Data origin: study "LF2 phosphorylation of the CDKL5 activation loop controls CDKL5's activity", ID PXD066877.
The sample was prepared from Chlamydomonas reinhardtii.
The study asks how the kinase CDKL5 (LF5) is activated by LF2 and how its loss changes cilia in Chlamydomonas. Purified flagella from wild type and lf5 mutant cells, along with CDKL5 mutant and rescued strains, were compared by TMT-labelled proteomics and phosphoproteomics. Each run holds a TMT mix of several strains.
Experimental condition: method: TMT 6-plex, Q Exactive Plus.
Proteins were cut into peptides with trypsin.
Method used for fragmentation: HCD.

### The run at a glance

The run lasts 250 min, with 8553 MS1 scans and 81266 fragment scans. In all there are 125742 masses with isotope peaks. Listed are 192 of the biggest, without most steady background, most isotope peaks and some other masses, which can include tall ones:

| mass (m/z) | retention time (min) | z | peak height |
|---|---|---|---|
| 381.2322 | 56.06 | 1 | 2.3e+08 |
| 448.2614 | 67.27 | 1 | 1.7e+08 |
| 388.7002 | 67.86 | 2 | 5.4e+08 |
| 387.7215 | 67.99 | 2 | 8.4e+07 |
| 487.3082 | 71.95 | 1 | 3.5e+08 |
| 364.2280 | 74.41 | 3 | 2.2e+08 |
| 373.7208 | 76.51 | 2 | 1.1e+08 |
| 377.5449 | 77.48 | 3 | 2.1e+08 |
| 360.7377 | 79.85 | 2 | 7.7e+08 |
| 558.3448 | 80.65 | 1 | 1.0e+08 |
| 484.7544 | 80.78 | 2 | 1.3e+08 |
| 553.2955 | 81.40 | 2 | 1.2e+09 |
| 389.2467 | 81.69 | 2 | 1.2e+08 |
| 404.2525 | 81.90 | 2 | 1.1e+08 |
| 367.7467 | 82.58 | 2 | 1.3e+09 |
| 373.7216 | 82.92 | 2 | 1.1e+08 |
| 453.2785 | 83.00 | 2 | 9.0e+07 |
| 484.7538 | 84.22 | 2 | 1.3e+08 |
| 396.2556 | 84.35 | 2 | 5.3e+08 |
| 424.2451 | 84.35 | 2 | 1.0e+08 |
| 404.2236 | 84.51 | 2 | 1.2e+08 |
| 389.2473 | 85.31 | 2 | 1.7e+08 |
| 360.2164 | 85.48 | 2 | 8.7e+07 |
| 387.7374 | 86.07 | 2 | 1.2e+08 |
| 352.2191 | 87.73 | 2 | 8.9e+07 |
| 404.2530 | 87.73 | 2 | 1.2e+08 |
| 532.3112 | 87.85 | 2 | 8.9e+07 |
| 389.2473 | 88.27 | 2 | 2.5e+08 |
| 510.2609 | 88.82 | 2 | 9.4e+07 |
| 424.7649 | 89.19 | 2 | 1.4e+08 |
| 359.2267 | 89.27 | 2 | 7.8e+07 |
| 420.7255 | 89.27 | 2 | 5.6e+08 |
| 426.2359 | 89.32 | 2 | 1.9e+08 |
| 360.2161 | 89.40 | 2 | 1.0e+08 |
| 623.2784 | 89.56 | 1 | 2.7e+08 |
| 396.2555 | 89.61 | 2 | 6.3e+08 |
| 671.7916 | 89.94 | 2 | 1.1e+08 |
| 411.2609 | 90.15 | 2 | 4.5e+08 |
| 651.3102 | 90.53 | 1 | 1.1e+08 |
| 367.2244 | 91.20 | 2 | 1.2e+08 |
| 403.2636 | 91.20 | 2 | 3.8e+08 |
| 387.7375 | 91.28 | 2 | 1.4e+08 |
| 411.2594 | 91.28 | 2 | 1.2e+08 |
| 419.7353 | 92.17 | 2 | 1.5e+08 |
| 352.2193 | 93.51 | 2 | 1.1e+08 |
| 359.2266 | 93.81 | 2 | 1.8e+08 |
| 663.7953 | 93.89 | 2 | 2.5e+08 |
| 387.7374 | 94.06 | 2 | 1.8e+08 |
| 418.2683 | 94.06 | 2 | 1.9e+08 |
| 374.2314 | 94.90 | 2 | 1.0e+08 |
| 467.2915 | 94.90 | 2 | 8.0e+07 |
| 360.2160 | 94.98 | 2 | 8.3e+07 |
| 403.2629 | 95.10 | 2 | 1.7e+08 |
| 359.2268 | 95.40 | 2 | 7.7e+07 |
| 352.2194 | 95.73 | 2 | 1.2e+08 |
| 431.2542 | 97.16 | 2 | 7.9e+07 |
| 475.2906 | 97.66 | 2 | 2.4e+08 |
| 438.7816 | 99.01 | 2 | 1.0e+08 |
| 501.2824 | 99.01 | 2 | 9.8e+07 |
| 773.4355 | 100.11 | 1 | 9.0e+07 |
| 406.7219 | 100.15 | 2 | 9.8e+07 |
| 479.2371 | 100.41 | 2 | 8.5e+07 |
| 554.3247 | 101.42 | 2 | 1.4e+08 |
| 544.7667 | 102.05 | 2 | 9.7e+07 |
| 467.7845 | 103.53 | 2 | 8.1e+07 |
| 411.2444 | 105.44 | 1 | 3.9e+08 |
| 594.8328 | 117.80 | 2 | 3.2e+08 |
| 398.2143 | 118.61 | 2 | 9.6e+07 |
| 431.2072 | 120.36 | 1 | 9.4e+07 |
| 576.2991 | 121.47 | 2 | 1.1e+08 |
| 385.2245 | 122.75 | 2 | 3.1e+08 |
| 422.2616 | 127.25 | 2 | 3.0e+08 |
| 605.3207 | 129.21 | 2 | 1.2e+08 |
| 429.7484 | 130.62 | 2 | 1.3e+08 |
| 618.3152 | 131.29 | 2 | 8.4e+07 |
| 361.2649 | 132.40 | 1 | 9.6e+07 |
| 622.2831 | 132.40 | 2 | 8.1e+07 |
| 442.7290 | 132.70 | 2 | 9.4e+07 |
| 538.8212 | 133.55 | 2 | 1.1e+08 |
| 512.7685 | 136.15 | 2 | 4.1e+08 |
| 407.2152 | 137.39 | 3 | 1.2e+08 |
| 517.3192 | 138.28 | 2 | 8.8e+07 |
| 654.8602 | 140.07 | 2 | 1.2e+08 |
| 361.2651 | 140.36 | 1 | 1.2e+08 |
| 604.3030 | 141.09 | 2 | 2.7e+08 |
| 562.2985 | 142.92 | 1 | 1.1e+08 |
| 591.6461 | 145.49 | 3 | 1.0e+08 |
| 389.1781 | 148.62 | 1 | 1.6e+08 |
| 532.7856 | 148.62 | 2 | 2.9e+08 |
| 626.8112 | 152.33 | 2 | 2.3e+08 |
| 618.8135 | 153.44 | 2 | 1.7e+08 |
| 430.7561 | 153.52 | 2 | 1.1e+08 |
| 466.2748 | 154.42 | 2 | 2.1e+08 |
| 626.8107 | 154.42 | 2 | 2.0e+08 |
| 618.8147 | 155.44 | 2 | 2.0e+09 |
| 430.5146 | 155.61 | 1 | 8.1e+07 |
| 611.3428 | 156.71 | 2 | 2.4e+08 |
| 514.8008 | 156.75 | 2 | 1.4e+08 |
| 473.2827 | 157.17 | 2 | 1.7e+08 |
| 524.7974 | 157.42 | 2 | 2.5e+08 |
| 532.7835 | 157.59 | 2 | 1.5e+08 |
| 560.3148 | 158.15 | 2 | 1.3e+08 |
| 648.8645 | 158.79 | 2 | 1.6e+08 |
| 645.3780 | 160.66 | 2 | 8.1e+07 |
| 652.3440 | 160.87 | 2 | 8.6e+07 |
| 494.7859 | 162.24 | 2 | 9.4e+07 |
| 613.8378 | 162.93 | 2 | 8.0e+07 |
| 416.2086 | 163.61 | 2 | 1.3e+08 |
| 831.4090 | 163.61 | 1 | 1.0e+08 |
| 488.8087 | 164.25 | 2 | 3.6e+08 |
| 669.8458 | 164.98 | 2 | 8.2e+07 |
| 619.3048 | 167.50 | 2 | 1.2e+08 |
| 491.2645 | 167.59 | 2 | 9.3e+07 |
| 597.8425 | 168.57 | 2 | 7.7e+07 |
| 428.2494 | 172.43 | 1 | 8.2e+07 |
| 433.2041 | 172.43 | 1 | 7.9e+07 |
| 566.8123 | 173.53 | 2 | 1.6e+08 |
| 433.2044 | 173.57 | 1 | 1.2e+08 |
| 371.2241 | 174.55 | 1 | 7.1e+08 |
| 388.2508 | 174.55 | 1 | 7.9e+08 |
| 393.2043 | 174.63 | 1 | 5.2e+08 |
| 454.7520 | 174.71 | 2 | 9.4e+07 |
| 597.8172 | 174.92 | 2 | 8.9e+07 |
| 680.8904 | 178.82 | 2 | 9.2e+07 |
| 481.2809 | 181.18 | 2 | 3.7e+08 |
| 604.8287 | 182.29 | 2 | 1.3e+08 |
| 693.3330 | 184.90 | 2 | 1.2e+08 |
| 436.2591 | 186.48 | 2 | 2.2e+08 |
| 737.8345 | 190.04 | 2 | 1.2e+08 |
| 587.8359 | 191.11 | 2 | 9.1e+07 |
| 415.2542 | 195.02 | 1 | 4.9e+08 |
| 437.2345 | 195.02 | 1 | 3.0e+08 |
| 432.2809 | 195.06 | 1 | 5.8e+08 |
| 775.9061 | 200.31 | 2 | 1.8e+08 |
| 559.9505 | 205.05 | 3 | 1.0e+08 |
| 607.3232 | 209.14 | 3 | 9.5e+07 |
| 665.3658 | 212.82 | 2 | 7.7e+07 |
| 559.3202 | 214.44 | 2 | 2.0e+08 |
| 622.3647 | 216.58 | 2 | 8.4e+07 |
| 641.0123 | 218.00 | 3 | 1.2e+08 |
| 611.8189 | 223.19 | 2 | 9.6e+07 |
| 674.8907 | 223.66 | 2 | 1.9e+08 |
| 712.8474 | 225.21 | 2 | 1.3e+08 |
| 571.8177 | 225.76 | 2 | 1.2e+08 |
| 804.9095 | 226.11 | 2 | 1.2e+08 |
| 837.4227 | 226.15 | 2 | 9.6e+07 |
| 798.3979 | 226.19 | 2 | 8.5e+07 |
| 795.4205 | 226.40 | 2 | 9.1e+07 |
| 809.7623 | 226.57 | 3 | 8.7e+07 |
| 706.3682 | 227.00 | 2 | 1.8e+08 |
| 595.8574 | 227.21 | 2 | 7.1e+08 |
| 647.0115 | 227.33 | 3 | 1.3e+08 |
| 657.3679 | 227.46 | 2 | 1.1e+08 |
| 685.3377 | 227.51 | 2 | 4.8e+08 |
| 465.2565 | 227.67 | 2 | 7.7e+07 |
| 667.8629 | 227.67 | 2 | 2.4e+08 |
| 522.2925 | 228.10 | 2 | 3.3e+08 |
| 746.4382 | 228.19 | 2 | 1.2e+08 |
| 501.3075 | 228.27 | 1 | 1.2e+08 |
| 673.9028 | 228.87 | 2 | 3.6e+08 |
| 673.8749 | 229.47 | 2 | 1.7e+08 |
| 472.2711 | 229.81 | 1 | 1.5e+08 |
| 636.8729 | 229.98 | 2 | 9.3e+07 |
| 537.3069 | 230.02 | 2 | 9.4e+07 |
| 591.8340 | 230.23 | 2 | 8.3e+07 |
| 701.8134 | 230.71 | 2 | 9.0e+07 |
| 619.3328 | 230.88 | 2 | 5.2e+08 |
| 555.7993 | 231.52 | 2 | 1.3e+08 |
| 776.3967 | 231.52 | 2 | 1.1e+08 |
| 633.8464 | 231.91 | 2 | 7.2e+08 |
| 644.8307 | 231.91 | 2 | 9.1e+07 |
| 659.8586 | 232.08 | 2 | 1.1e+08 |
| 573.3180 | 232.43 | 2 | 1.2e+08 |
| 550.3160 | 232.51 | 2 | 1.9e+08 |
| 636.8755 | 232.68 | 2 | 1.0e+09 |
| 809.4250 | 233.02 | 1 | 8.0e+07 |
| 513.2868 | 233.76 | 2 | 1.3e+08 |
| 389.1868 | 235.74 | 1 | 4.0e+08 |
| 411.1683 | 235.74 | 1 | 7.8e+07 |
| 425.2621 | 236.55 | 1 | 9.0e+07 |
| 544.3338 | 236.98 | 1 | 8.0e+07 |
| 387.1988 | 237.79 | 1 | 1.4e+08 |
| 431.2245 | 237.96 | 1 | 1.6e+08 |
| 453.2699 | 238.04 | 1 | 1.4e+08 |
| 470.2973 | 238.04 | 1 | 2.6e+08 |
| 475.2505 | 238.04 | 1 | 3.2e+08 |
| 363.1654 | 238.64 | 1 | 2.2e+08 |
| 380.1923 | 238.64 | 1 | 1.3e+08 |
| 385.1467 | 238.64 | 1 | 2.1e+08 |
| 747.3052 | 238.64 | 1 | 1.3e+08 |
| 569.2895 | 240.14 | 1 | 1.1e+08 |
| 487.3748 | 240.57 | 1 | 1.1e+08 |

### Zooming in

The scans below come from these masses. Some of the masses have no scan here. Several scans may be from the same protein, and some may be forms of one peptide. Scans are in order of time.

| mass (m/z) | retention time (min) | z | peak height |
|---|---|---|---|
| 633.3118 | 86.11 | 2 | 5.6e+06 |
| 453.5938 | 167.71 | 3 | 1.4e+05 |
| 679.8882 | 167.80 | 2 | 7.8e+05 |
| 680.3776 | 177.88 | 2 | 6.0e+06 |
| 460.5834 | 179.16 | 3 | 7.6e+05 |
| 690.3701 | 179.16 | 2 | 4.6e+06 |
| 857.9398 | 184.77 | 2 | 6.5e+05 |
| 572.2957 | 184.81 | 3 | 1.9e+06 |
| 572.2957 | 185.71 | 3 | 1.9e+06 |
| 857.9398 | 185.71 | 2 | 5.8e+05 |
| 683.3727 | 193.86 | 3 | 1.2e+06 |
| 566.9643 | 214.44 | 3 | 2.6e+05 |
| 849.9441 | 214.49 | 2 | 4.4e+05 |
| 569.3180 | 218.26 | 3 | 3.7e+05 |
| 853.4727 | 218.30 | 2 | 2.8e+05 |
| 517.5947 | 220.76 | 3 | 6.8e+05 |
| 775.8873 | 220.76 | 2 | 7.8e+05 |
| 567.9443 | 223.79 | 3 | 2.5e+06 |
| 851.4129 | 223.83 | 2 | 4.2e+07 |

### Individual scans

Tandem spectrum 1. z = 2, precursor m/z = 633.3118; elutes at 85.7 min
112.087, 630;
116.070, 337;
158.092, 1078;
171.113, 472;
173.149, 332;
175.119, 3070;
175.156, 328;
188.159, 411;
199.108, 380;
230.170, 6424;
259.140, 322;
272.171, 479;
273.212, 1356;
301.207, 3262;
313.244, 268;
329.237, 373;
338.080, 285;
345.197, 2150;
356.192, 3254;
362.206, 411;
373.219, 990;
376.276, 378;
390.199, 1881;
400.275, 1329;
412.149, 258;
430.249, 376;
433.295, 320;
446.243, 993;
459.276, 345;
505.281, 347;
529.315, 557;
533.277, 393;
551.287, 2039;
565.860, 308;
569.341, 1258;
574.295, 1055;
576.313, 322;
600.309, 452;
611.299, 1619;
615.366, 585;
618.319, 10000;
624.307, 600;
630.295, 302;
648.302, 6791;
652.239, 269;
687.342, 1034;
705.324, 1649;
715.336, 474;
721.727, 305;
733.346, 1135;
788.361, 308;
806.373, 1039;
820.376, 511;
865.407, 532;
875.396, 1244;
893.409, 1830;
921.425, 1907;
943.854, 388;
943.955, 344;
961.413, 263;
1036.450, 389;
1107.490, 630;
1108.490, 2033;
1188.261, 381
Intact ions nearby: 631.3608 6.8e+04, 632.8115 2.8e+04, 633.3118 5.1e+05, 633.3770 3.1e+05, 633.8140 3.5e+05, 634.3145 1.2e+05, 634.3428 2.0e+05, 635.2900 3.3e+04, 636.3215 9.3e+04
What each peak is:
  175.119 y1+
  373.219 y3+
  618.319 y6+
  733.346 y7+
  820.376 y8+
  921.425 y9+
  345.197 b1+
  446.243 b2+
  533.277 b3+
  648.302 b4+
  705.324 b5+
  806.373 b6+
  893.409 b7+
  158.092 y1-NH3+
  259.140 y2-NH3+
  356.192 y3-NH3+
  600.309 y6-H2O+
  715.336 y7-H2O+
  630.295 b4-H2O+
  788.361 b6-H2O+
  875.396 b7-H2O+
  505.281 a3+
  865.407 a7+
  624.307 precursor-H2O++
  171.113 PT-CO internal
  199.108 PT internal
  112.087 immonium R-NH3
  230.170 whole tag
Peptide: [TMT6plex]-DTSDGTSPTR (confidence 0.99)

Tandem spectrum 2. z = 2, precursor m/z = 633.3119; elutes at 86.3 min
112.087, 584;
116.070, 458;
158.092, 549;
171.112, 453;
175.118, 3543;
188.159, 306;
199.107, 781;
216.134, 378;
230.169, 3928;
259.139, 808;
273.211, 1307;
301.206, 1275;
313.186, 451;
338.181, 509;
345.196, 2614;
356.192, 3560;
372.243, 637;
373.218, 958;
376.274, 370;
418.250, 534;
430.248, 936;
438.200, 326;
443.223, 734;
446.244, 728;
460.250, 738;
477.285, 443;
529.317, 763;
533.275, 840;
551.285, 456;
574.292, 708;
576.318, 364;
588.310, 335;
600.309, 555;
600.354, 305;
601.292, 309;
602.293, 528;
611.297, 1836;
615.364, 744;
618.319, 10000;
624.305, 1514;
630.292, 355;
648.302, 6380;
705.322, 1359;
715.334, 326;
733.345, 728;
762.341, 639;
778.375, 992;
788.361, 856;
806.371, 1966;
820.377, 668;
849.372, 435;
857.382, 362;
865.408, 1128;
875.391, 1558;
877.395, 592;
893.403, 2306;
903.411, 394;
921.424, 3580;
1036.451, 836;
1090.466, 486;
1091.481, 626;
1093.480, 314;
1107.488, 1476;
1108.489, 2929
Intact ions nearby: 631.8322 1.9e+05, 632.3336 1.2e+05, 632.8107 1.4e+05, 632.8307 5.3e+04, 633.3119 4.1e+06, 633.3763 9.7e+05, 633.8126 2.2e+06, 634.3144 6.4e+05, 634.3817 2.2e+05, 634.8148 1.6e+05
Same precursor as scan 1. Recurring here: that scan's b6+, b7+, y1+, y3+, y6+, y7+, y8+ and y9+.
What each peak is:
  175.118 y1+
  373.218 y3+
  460.250 y4+
  618.319 y6+
  733.345 y7+
  820.377 y8+
  921.424 y9+
  345.196 b1+
  446.244 b2+
  533.275 b3+
  648.302 b4+
  705.322 b5+
  806.371 b6+
  893.403 b7+
  158.092 y1-NH3+
  259.139 y2-NH3+
  356.192 y3-NH3+
  443.223 y4-NH3+
  600.309 y6-H2O+
  601.292 y6-NH3+
  715.334 y7-H2O+
  903.411 y9-H2O+
  630.292 b4-H2O+
  788.361 b6-H2O+
  875.391 b7-H2O+
  418.250 a2+
  778.375 a6+
  865.408 a7+
  624.305 precursor-H2O++
  171.112 PT-CO internal
  199.107 PT internal
  112.087 immonium R-NH3
  230.169 whole tag
Peptide: [TMT6plex]-DTSDGTSPTR (confidence 0.99)

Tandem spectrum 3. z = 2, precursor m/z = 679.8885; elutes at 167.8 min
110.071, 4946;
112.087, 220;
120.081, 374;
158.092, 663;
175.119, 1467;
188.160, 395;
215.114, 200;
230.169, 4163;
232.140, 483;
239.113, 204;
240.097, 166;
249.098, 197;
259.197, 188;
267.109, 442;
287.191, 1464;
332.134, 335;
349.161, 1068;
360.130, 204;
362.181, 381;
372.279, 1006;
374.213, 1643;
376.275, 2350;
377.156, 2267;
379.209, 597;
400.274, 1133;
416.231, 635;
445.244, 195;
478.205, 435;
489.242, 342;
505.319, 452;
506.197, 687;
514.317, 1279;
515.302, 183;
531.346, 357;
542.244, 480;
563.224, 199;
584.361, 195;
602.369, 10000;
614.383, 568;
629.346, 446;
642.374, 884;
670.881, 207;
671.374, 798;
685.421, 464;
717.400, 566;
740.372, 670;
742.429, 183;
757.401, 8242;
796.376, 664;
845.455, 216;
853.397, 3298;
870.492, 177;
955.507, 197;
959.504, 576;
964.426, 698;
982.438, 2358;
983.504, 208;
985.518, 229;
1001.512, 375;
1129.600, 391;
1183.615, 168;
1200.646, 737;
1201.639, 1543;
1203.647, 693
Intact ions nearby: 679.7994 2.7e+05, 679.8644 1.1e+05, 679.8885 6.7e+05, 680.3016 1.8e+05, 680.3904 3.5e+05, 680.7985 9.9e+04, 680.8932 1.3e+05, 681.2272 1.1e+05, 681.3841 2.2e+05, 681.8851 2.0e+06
What each peak is:
  376.275 y1+
  505.319 y2+
  602.369 y3+
  717.400 y4+
  845.455 y5+
  959.504 y6+
  287.191 b1+
  400.274 b2+
  514.317 b3+
  642.374 b4+
  757.401 b5+
  983.504 b7+
  584.361 y3-H2O+
  740.372 b5-NH3+
  259.197 a1+
  372.279 a2+
  614.383 a4+
  955.507 a7+
  670.881 precursor-H2O++
  671.374 precursor-NH3++
  230.169 whole tag
Peptide: [TMT6plex]-GLNQDPEK[TMT6plex] (confidence 0.99)

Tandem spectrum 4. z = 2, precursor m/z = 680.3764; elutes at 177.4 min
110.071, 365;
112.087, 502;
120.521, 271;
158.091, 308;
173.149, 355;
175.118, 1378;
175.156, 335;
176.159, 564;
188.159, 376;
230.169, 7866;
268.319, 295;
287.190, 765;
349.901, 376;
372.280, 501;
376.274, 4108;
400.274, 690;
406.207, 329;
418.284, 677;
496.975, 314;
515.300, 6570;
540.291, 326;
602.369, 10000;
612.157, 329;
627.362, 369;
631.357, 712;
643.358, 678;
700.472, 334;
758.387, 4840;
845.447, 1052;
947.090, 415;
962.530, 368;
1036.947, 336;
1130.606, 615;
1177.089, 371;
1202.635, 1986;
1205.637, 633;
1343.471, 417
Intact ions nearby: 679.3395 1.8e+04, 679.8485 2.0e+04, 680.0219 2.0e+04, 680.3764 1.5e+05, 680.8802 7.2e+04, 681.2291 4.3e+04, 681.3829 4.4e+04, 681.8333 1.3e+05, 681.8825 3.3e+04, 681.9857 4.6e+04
Compared with scan 3, the neutral mass is about 0.98 Da heavier. Shared peaks include scan 3's b1+, b2+, y1+, y3+ and y5+. Moved by the same mass: that scan's b3+ to 515.300, b4+ to 643.358, b5+ to 758.387.
What each peak is:
  376.274 y1+
  602.369 y3+
  845.447 y5+
  287.190 b1+
  400.274 b2+
  515.300 b3+
  643.358 b4+
  758.387 b5+
  372.280 a2+
  230.169 whole tag
Peptide: [TMT6plex]-GLN[Deamidated]QDPEK[TMT6plex] (confidence 0.90)

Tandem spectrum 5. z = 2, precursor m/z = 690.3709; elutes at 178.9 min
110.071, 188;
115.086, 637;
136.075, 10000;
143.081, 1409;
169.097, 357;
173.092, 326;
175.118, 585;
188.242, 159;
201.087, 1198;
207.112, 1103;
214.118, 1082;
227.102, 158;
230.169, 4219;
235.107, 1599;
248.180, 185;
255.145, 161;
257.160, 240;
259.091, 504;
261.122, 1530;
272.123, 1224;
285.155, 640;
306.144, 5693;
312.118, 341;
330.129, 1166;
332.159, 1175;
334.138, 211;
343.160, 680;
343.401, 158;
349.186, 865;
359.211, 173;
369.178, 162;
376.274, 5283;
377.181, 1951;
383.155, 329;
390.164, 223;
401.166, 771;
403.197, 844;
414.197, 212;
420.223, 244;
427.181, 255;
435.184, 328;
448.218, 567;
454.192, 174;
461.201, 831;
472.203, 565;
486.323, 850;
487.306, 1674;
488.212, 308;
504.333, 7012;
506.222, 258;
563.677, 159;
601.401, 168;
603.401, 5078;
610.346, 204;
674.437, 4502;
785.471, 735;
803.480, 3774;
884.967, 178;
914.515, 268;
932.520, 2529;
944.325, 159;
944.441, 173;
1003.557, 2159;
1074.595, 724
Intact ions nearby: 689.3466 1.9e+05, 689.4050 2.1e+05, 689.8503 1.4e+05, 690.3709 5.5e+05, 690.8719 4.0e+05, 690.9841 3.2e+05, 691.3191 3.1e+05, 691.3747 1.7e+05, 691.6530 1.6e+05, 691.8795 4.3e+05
What each peak is:
  376.274 y1+
  504.333 y2+
  603.401 y3+
  674.437 y4+
  803.480 y5+
  932.520 y6+
  1003.557 y7+
  1074.595 y8+
  143.081 b2+
  306.144 b3+
  377.181 b4+
  448.218 b5+
  486.323 y2-H2O+
  487.306 y2-NH3+
  785.471 y5-H2O+
  914.515 y6-H2O+
  115.086 a2+
  349.186 a4+
  420.223 a5+
  173.092 AE-CO internal
  201.087 AE internal
  207.112 AY-CO internal
  235.107 AY internal
  259.091 EE internal
  272.123 AAE internal
  312.118 AEE-H2O internal
  330.129 AEE internal
  401.166 AAEE internal
  435.184 YAAE internal
  136.075 immonium Y
  230.169 whole tag
Peptide: AAYAAEEAVQK[TMT6plex] (confidence 0.99)

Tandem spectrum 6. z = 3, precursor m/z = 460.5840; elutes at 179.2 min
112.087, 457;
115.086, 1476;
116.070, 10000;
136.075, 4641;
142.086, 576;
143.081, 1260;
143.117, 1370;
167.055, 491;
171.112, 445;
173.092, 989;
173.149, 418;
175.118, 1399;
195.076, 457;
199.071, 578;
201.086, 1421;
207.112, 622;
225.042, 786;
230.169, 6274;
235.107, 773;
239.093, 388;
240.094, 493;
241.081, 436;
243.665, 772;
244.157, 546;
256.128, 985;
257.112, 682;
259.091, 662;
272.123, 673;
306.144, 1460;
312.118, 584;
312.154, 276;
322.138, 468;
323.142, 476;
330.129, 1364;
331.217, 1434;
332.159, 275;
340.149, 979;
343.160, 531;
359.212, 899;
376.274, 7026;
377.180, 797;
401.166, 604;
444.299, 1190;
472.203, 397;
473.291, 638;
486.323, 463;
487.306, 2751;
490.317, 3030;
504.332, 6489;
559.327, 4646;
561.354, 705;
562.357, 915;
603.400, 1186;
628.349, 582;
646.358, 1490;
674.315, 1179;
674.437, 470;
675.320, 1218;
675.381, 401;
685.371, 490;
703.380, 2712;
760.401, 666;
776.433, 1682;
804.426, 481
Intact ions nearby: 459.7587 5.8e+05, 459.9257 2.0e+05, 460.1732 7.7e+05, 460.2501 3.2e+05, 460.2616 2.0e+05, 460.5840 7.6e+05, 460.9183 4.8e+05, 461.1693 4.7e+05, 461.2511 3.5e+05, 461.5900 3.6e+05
Same neutral mass as scan 5, in a different charge state and at about the same time. The peaks in common include that scan's b2+, b3+, b4+, y1+, y2+, y3+ and y4+.
What each peak is:
  376.274 y1+
  504.332 y2+
  603.400 y3+
  674.437 y4+
  143.081 b2+
  306.144 b3+
  377.180 b4+
  486.323 y2-H2O+
  487.306 y2-NH3+
  244.157 y2-NH3++
  115.086 a2+
  272.123 AAE internal
  312.118 AEE-H2O internal
  330.129 AEE internal
  401.166 AAEE internal
  136.075 immonium Y
  230.169 whole tag
Peptide: AAYAAEEAVQK[TMT6plex] (confidence 0.99)

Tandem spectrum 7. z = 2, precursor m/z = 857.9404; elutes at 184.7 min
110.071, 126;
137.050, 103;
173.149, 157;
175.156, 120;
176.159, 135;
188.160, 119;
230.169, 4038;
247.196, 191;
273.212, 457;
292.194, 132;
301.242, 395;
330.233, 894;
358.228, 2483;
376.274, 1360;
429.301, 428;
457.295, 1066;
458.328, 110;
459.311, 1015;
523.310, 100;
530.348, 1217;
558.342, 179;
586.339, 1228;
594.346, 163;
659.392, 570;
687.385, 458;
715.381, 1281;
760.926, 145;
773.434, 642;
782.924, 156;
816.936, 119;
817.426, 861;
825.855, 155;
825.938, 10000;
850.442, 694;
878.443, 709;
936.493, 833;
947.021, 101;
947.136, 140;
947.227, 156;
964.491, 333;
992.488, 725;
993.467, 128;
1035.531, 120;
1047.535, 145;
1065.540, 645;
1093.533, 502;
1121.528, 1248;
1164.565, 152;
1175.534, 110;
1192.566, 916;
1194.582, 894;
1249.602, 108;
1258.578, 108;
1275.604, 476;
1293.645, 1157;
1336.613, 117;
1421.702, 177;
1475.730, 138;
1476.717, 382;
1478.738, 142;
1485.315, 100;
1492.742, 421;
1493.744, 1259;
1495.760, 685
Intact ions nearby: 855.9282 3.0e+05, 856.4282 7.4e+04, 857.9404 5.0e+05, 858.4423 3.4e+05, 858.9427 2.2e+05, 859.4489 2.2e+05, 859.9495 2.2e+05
What each peak is:
  376.274 y1+
  523.310 y2+
  594.346 y3+
  1258.578 y8+
  358.228 b1+
  457.295 b2+
  586.339 b3+
  715.381 b4+
  878.443 b5+
  992.488 b6+
  1121.528 b7+
  1192.566 b8+
  459.311 y2-CH4SO+
  530.348 y3-CH4SO+
  659.392 y4-CH4SO+
  773.434 y5-CH4SO+
  936.493 y6-CH4SO+
  1065.540 y7-CH4SO+
  1194.582 y8-CH4SO+
  1293.645 y9-CH4SO+
  1175.534 b8-NH3+
  1275.604 b9-CH4SO+
  330.233 a1+
  429.301 a2+
  558.342 a3+
  687.385 a4+
  850.442 a5+
  964.491 a6+
  1093.533 a7+
  1164.565 a8+
  825.938 precursor-CH4SO++
  230.169 whole tag
Peptide: [TMT6plex]-QVEEYNEAM[Oxidation]K[TMT6plex] (confidence 0.99)

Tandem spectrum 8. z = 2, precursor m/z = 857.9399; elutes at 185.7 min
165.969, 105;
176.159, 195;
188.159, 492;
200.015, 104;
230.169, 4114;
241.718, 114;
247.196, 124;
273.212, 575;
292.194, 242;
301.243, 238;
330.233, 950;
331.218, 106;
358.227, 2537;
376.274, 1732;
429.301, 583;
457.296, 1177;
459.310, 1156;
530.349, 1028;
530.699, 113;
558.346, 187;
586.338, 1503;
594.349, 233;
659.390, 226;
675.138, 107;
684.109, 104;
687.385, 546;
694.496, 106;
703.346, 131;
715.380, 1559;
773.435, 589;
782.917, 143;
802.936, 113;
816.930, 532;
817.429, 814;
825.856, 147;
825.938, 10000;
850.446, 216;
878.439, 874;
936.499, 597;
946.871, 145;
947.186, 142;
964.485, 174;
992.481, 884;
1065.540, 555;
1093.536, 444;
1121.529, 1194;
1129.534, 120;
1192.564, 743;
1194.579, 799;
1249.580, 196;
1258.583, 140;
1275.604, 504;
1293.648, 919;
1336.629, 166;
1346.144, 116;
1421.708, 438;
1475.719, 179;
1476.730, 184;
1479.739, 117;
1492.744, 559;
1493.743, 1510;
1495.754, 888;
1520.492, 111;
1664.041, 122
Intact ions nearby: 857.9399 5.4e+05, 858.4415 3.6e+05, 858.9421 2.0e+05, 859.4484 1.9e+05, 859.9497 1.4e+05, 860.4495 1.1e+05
Same precursor as scan 7. Recurring here: that scan's b4+, b5+, b6+, b7+, b8+, y1+, y3+ and y8+.
What each peak is:
  376.274 y1+
  594.349 y3+
  1129.534 y7+
  1258.583 y8+
  358.227 b1+
  457.296 b2+
  586.338 b3+
  715.380 b4+
  878.439 b5+
  992.481 b6+
  1121.529 b7+
  1192.564 b8+
  459.310 y2-CH4SO+
  530.349 y3-CH4SO+
  659.390 y4-CH4SO+
  773.435 y5-CH4SO+
  936.499 y6-CH4SO+
  1065.540 y7-CH4SO+
  1194.579 y8-CH4SO+
  1293.648 y9-CH4SO+
  1275.604 b9-CH4SO+
  330.233 a1+
  429.301 a2+
  558.346 a3+
  687.385 a4+
  850.446 a5+
  964.485 a6+
  1093.536 a7+
  825.938 precursor-CH4SO++
  230.169 whole tag
Peptide: [TMT6plex]-QVEEYNEAM[Oxidation]K[TMT6plex] (confidence 0.99)

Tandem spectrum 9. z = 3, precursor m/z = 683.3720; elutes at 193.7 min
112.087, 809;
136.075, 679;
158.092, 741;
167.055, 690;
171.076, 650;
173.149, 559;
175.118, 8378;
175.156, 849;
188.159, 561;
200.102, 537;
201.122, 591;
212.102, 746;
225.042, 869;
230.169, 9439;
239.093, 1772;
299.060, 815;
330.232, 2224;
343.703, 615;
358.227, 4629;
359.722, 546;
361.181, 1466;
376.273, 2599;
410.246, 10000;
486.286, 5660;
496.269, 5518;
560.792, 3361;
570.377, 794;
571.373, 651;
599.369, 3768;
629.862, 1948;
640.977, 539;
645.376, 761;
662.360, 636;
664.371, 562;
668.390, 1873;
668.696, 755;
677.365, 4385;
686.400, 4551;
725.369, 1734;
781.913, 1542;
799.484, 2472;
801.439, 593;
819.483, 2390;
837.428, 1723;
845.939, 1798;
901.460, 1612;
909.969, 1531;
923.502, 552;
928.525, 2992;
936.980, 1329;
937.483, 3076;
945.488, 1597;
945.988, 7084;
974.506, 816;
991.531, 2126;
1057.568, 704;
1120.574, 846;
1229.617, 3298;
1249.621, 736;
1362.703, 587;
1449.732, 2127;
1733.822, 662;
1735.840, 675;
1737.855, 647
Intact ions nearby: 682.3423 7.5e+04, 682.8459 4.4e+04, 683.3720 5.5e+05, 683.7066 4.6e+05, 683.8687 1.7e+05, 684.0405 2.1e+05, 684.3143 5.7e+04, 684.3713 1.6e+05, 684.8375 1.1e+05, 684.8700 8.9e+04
What each peak is:
  175.118 y1+
  361.181 y3+
  359.722 y4++
  819.483 y5+
  410.246 y5++
  991.531 y7+
  496.269 y7++
  1120.574 y8+
  560.792 y8++
  1249.621 y9+
  1362.703 y10+
  1449.732 y11+
  725.369 y11++
  781.913 y12++
  845.939 y13++
  358.227 b1+
  486.286 b2+
  599.369 b3+
  686.400 b4+
  799.484 b5+
  928.525 b6+
  1057.568 b7+
  1229.617 b9+
  158.092 y1-NH3+
  974.506 y7-NH3+
  837.428 y13-NH3++
  668.390 b4-H2O+
  330.232 a1+
  571.373 a3+
  677.365 precursor-H2O+++
  201.122 LS internal
  645.376 TK[TMT6plex]GE internal
  112.087 immonium R-NH3
  230.169 whole tag
Peptide: [TMT6plex]-QQLSLEEGDTK[TMT6plex]GER (confidence 0.99)

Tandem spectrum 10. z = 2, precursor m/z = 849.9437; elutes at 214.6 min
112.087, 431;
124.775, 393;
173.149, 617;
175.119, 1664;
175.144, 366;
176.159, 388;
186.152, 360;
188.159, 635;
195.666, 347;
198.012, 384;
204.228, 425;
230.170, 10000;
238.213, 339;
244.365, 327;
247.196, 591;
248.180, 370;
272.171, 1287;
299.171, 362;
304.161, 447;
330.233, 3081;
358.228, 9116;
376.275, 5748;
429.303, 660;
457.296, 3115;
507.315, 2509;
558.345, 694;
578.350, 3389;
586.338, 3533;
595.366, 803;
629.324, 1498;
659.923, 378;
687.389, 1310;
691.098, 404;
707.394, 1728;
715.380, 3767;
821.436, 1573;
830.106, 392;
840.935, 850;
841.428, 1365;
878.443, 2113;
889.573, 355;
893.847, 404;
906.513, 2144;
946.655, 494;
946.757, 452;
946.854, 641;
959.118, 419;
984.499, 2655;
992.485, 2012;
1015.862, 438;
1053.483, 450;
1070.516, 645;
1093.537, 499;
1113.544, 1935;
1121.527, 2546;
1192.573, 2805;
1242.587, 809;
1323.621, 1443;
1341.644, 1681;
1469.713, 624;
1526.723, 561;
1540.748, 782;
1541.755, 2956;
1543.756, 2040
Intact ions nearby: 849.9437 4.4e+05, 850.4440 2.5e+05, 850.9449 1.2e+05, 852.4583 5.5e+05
Against scan 8, the neutral mass is about 15.99 Da lighter. The peaks in common include scan 8's b2+, b3+, b4+, b5+, b6+, b7+, b8+ and y1+. Shifted by that mass: that scan's y3+ to 578.350, y7+ to 1113.544, y8+ to 1242.587.
What each peak is:
  376.275 y1+
  507.315 y2+
  578.350 y3+
  707.394 y4+
  821.436 y5+
  984.499 y6+
  1113.544 y7+
  1242.587 y8+
  1341.644 y9+
  358.228 b1+
  457.296 b2+
  586.338 b3+
  715.380 b4+
  878.443 b5+
  992.485 b6+
  1121.527 b7+
  1192.573 b8+
  330.233 a1+
  429.303 a2+
  558.345 a3+
  687.389 a4+
  1093.537 a7+
  840.935 precursor-H2O++
  841.428 precursor-NH3++
  230.170 whole tag
Peptide: [TMT6plex]-QVEEYNEAMK[TMT6plex] (confidence 0.99)

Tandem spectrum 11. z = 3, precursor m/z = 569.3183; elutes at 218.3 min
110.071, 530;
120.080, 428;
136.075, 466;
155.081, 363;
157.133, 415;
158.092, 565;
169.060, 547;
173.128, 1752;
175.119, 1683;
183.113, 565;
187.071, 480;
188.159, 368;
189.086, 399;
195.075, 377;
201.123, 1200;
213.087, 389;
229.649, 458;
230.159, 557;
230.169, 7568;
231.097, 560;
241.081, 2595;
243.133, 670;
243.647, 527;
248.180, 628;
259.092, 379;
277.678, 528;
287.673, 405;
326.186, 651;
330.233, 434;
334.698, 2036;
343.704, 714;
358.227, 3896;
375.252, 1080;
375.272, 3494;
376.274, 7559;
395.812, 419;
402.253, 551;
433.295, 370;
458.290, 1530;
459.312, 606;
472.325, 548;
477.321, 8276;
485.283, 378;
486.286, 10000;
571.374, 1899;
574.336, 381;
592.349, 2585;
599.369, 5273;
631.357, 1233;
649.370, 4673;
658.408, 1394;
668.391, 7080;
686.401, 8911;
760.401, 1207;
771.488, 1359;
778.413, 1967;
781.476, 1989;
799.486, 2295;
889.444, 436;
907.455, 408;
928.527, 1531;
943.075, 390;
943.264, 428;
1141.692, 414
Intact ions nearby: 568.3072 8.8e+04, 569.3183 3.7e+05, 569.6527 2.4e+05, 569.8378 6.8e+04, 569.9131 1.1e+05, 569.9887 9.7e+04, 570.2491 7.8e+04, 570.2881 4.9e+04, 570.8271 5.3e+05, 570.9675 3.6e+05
Compared with scan 9, this peptide measures about 342.16 Da lighter. Recurring here: scan 9's b1+, b2+, b3+, b4+, b5+ and b6+. Shifted by that mass: scan 9's y5+ to 477.321 (y2+ here), y7+ to 649.370 (y4+ here), y8+ to 778.413 (y5+ here), y9+ to 907.455 (y6+ here).
What each peak is:
  376.274 y1+
  477.321 y2+
  592.349 y3+
  649.370 y4+
  778.413 y5+
  907.455 y6+
  358.227 b1+
  486.286 b2+
  599.369 b3+
  686.401 b4+
  799.486 b5+
  928.527 b6+
  459.312 y2-H2O+
  230.159 y2-H2O++
  574.336 y3-H2O+
  287.673 y3-H2O++
  631.357 y4-H2O+
  760.401 y5-H2O+
  889.444 y6-H2O+
  668.391 b4-H2O+
  781.476 b5-H2O+
  330.233 a1+
  458.290 a2+
  571.374 a3+
  658.408 a4+
  771.488 a5+
  169.060 EG-H2O internal
  173.128 LS-CO internal
  183.113 LS-H2O internal
  187.071 EG internal
  201.123 LS internal
  231.097 EE-CO internal
  241.081 EE-H2O internal
  243.133 LE internal
  259.092 EE internal
  230.169 whole tag
Peptide: [TMT6plex]-QQLSLEEGDTK[TMT6plex] (confidence 0.99)

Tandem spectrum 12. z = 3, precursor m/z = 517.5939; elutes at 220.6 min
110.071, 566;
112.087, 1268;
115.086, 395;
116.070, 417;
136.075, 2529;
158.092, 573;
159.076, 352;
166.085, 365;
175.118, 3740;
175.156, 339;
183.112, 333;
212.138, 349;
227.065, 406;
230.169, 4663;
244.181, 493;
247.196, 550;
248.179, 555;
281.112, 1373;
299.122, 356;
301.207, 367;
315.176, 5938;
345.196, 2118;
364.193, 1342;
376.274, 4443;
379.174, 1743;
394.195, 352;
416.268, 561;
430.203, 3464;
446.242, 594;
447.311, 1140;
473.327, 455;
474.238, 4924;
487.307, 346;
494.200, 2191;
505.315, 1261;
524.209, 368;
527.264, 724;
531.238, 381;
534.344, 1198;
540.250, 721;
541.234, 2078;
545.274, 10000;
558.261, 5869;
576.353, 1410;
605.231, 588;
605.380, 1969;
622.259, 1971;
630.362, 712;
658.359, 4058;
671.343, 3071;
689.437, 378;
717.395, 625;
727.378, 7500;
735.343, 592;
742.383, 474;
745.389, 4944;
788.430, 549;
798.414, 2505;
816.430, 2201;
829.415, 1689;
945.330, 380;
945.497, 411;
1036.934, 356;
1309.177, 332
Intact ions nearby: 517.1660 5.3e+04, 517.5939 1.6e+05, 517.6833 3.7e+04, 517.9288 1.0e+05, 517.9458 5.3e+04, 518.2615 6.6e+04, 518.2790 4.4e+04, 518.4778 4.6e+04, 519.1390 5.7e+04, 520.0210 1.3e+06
What each peak is:
  175.118 y1+
  379.174 y3+
  494.200 y4+
  622.259 y5+
  735.343 y6+
  345.196 b1+
  474.238 b2+
  545.274 b3+
  658.359 b4+
  745.389 b5+
  816.430 b6+
  158.092 y1-NH3+
  315.176 y3-CH4SO+
  430.203 y4-CH4SO+
  558.261 y5-CH4SO+
  605.231 y5-NH3+
  671.343 y6-CH4SO+
  742.383 y7-CH4SO+
  829.415 y8-CH4SO+
  527.264 b3-H2O+
  727.378 b5-H2O+
  798.414 b6-H2O+
  446.242 a2+
  630.362 a4+
  717.395 a5+
  788.430 a6+
  159.076 SA internal
  112.087 immonium R-NH3
  230.169 whole tag
Peptide: [TMT6plex]-DEALSAIQDGM[Oxidation]R (confidence 0.99)

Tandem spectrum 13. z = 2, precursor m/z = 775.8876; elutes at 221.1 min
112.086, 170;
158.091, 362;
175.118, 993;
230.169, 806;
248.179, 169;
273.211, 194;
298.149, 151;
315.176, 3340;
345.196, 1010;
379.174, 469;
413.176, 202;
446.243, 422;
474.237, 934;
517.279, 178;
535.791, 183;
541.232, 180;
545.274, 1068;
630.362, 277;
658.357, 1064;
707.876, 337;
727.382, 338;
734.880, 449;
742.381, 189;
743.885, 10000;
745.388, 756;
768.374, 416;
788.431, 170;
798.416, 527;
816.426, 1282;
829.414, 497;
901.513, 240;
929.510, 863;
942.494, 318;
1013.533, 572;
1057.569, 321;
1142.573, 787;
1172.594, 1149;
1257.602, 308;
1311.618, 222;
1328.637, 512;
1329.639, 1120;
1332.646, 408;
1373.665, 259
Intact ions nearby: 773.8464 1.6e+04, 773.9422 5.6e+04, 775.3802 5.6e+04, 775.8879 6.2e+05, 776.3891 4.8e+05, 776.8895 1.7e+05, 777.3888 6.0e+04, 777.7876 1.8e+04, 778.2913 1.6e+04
The same neutral mass as scan 12, at another charge. Recurring here: scan 12's b1+, b2+, b3+, b4+, b5+, b6+, y1+ and y3+.
What each peak is:
  175.118 y1+
  379.174 y3+
  345.196 b1+
  474.237 b2+
  545.274 b3+
  658.357 b4+
  745.388 b5+
  816.426 b6+
  929.510 b7+
  1057.569 b8+
  1172.594 b9+
  158.091 y1-NH3+
  315.176 y3-CH4SO+
  742.381 y7-CH4SO+
  829.414 y8-CH4SO+
  942.494 y9-CH4SO+
  1013.533 y10-CH4SO+
  1142.573 y11-CH4SO+
  727.382 b5-H2O+
  798.416 b6-H2O+
  446.243 a2+
  517.279 a3+
  630.362 a4+
  788.431 a6+
  901.513 a7+
  743.885 precursor-CH4SO++
  112.086 immonium R-NH3
  230.169 whole tag
Peptide: [TMT6plex]-DEALSAIQDGM[Oxidation]R (confidence 0.99)

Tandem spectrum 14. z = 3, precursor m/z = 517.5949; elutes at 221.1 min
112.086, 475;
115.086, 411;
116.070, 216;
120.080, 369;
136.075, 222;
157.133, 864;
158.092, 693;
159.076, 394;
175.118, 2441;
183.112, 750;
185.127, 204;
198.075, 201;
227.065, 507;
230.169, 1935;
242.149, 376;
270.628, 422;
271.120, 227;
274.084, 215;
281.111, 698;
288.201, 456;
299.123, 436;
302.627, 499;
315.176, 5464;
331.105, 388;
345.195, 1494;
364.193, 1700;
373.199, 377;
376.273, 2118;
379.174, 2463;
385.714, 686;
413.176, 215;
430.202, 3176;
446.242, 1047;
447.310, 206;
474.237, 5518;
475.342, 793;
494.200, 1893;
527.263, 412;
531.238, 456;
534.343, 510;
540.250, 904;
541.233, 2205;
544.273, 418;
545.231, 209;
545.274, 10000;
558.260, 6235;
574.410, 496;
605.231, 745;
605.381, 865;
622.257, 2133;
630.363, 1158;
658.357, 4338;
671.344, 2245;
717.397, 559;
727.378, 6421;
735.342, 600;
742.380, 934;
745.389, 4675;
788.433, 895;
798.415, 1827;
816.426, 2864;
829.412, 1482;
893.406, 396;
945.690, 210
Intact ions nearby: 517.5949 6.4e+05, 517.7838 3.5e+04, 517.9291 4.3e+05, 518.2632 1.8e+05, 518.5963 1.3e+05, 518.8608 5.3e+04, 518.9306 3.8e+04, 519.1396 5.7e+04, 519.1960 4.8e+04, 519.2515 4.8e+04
The same neutral mass as scan 13, in a different charge state and at about the same time. Shared peaks include that scan's b1+, b2+, b3+, b4+, b5+, b6+, y1+ and y3+.
What each peak is:
  175.118 y1+
  379.174 y3+
  494.200 y4+
  622.257 y5+
  735.342 y6+
  893.406 y8+
  345.195 b1+
  474.237 b2+
  545.274 b3+
  658.357 b4+
  745.389 b5+
  816.426 b6+
  158.092 y1-NH3+
  315.176 y3-CH4SO+
  430.202 y4-CH4SO+
  558.260 y5-CH4SO+
  605.231 y5-NH3+
  302.627 y5-H2O++
  671.344 y6-CH4SO+
  742.380 y7-CH4SO+
  829.412 y8-CH4SO+
  527.263 b3-H2O+
  727.378 b5-H2O+
  798.415 b6-H2O+
  446.242 a2+
  630.363 a4+
  717.397 a5+
  788.433 a6+
  157.133 AL-CO internal
  159.076 SA internal
  185.127 AL internal
  242.149 IQ internal
  112.086 immonium R-NH3
  230.169 whole tag
Peptide: [TMT6plex]-DEALSAIQDGM[Oxidation]R (confidence 0.99)

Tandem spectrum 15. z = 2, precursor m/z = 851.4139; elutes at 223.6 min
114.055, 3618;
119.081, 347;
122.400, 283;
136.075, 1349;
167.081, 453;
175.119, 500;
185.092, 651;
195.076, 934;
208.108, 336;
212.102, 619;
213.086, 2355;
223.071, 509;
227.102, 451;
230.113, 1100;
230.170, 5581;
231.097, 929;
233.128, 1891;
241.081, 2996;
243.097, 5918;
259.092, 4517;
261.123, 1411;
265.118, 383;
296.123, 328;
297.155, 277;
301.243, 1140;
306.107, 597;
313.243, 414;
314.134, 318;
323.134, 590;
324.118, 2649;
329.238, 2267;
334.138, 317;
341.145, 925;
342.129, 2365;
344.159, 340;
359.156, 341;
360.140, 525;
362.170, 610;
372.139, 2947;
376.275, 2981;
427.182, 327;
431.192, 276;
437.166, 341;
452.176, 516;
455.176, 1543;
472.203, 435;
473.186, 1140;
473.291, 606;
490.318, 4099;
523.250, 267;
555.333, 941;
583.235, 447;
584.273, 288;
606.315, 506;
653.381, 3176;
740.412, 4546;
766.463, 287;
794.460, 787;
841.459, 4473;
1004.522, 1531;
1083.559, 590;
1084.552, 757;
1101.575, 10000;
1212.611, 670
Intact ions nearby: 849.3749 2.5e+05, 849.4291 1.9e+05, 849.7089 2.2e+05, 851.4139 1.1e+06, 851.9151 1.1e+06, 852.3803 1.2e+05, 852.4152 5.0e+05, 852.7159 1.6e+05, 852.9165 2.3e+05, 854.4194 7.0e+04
What each peak is:
  376.275 y1+
  490.318 y2+
  653.381 y3+
  740.412 y4+
  841.459 y5+
  1004.522 y6+
  1101.575 y7+
  114.055 b1+
  243.097 b2+
  372.139 b3+
  473.186 b4+
  473.291 y2-NH3+
  1083.559 y7-H2O+
  1084.552 y7-NH3+
  1212.611 y8-NH3+
  606.315 y8-H2O++
  455.176 b4-H2O+
  583.235 b5-H2O+
  212.102 TQ-H2O internal
  213.086 ET-H2O internal
  230.113 TQ internal
  231.097 ET internal
  233.128 PY-CO internal
  241.081 EE-H2O internal
  259.092 EE internal
  261.123 PY internal
  265.118 YT internal
  341.145 ETQ-H2O internal
  342.129 EET-H2O internal
  344.159 PYT-H2O internal
  359.156 ETQ internal
  360.140 EET internal
  362.170 PYT internal
  136.075 immonium Y
  230.170 whole tag
Peptide: [Acetyl]-AEETQPYTSYNK[TMT6plex] (confidence 0.99)

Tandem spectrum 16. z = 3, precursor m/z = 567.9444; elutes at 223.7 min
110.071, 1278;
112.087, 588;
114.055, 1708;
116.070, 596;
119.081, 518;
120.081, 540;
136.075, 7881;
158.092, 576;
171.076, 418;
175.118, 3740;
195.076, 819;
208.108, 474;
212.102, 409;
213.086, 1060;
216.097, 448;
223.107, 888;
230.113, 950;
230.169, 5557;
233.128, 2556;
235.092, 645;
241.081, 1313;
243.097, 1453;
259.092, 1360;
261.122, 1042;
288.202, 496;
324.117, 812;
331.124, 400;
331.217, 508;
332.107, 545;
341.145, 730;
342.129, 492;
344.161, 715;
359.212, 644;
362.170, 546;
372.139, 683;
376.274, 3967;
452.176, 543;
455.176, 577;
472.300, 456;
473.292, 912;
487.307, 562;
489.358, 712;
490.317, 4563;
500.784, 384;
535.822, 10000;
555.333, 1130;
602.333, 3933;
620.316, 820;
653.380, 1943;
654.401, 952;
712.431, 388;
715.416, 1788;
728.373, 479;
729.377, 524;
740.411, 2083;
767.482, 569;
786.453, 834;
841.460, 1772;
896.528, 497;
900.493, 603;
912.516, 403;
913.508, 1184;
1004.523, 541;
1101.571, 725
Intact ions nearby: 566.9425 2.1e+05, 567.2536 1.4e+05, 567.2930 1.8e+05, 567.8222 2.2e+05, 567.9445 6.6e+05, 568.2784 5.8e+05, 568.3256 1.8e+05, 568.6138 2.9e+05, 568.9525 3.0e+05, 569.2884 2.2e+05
The same neutral mass as scan 15, in a different charge state and at about the same time. The peaks in common include scan 15's b3+, y1+, y2+, y3+, y4+, y5+, y6+ and y7+.
What each peak is:
  376.274 y1+
  490.317 y2+
  653.380 y3+
  740.411 y4+
  841.460 y5+
  1004.523 y6+
  1101.571 y7+
  114.055 b1+
  243.097 b2+
  372.139 b3+
  473.292 y2-NH3+
  455.176 b4-H2O+
  344.161 PYT-H2O internal
  362.170 PYT internal
  136.075 immonium Y
  230.169 whole tag
Peptide: [Acetyl]-AEETQPYTSYNK[TMT6plex] (confidence 0.99)

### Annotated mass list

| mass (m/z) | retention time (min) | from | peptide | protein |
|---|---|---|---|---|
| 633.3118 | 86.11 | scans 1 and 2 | [TMT6plex]-DTSDGTSPTR | Uncharacterized protein (A0A2K3E1X6) |
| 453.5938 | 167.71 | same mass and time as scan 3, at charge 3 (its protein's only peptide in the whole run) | [TMT6plex]-GLNQDPEK[TMT6plex] | Uncharacterized protein (A8HNU2) (rests on one peptide) |
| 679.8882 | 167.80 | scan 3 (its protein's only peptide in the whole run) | [TMT6plex]-GLNQDPEK[TMT6plex] | Uncharacterized protein (A8HNU2) (rests on one peptide) |
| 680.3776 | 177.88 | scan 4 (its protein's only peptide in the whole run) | [TMT6plex]-GLN[Deamidated]QDPEK[TMT6plex] | Uncharacterized protein (A8HNU2) (rests on one peptide) |
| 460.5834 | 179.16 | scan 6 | AAYAAEEAVQK[TMT6plex] | FAP172 |
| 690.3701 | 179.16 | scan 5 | AAYAAEEAVQK[TMT6plex] | FAP172 |
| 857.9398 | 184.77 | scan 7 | [TMT6plex]-QVEEYNEAM[Oxidation]K[TMT6plex] | FAP172 |
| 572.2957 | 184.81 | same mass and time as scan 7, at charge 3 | [TMT6plex]-QVEEYNEAM[Oxidation]K[TMT6plex] | FAP172 |
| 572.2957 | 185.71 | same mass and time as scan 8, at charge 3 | [TMT6plex]-QVEEYNEAM[Oxidation]K[TMT6plex] | FAP172 |
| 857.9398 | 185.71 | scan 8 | [TMT6plex]-QVEEYNEAM[Oxidation]K[TMT6plex] | FAP172 |
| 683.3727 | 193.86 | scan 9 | [TMT6plex]-QQLSLEEGDTK[TMT6plex]GER | FAP172 |
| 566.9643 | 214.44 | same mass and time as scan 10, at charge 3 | [TMT6plex]-QVEEYNEAMK[TMT6plex] | FAP172 |
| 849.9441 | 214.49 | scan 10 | [TMT6plex]-QVEEYNEAMK[TMT6plex] | FAP172 |
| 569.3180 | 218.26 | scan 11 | [TMT6plex]-QQLSLEEGDTK[TMT6plex] | FAP172 |
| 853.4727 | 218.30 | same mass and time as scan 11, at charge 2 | [TMT6plex]-QQLSLEEGDTK[TMT6plex] | FAP172 |
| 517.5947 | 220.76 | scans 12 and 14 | [TMT6plex]-DEALSAIQDGM[Oxidation]R | FAP172 |
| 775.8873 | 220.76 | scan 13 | [TMT6plex]-DEALSAIQDGM[Oxidation]R | FAP172 |
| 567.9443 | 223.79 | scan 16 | [Acetyl]-AEETQPYTSYNK[TMT6plex] | Uncharacterized protein (A0A2K3E1X6) |
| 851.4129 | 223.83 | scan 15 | [Acetyl]-AEETQPYTSYNK[TMT6plex] | Uncharacterized protein (A0A2K3E1X6) |

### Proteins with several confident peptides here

- Scans 1, 2, 15 and 16: 2 peptides of Uncharacterized protein (CHLRE_02g095149v5, A0A2K3E1X6). These scans cover residues 2-13 and 48-57 of its 268 residues.
- Scans 5, 6, 7, 8, 9, 10, 11, 12, 13 and 14: 5 peptides of Flagellar-associated protein 172 (FAP172, A0A0A1GYE8). These scans cover residues 115-128, 147-156, 165-175 and 254-265 of its 904 residues.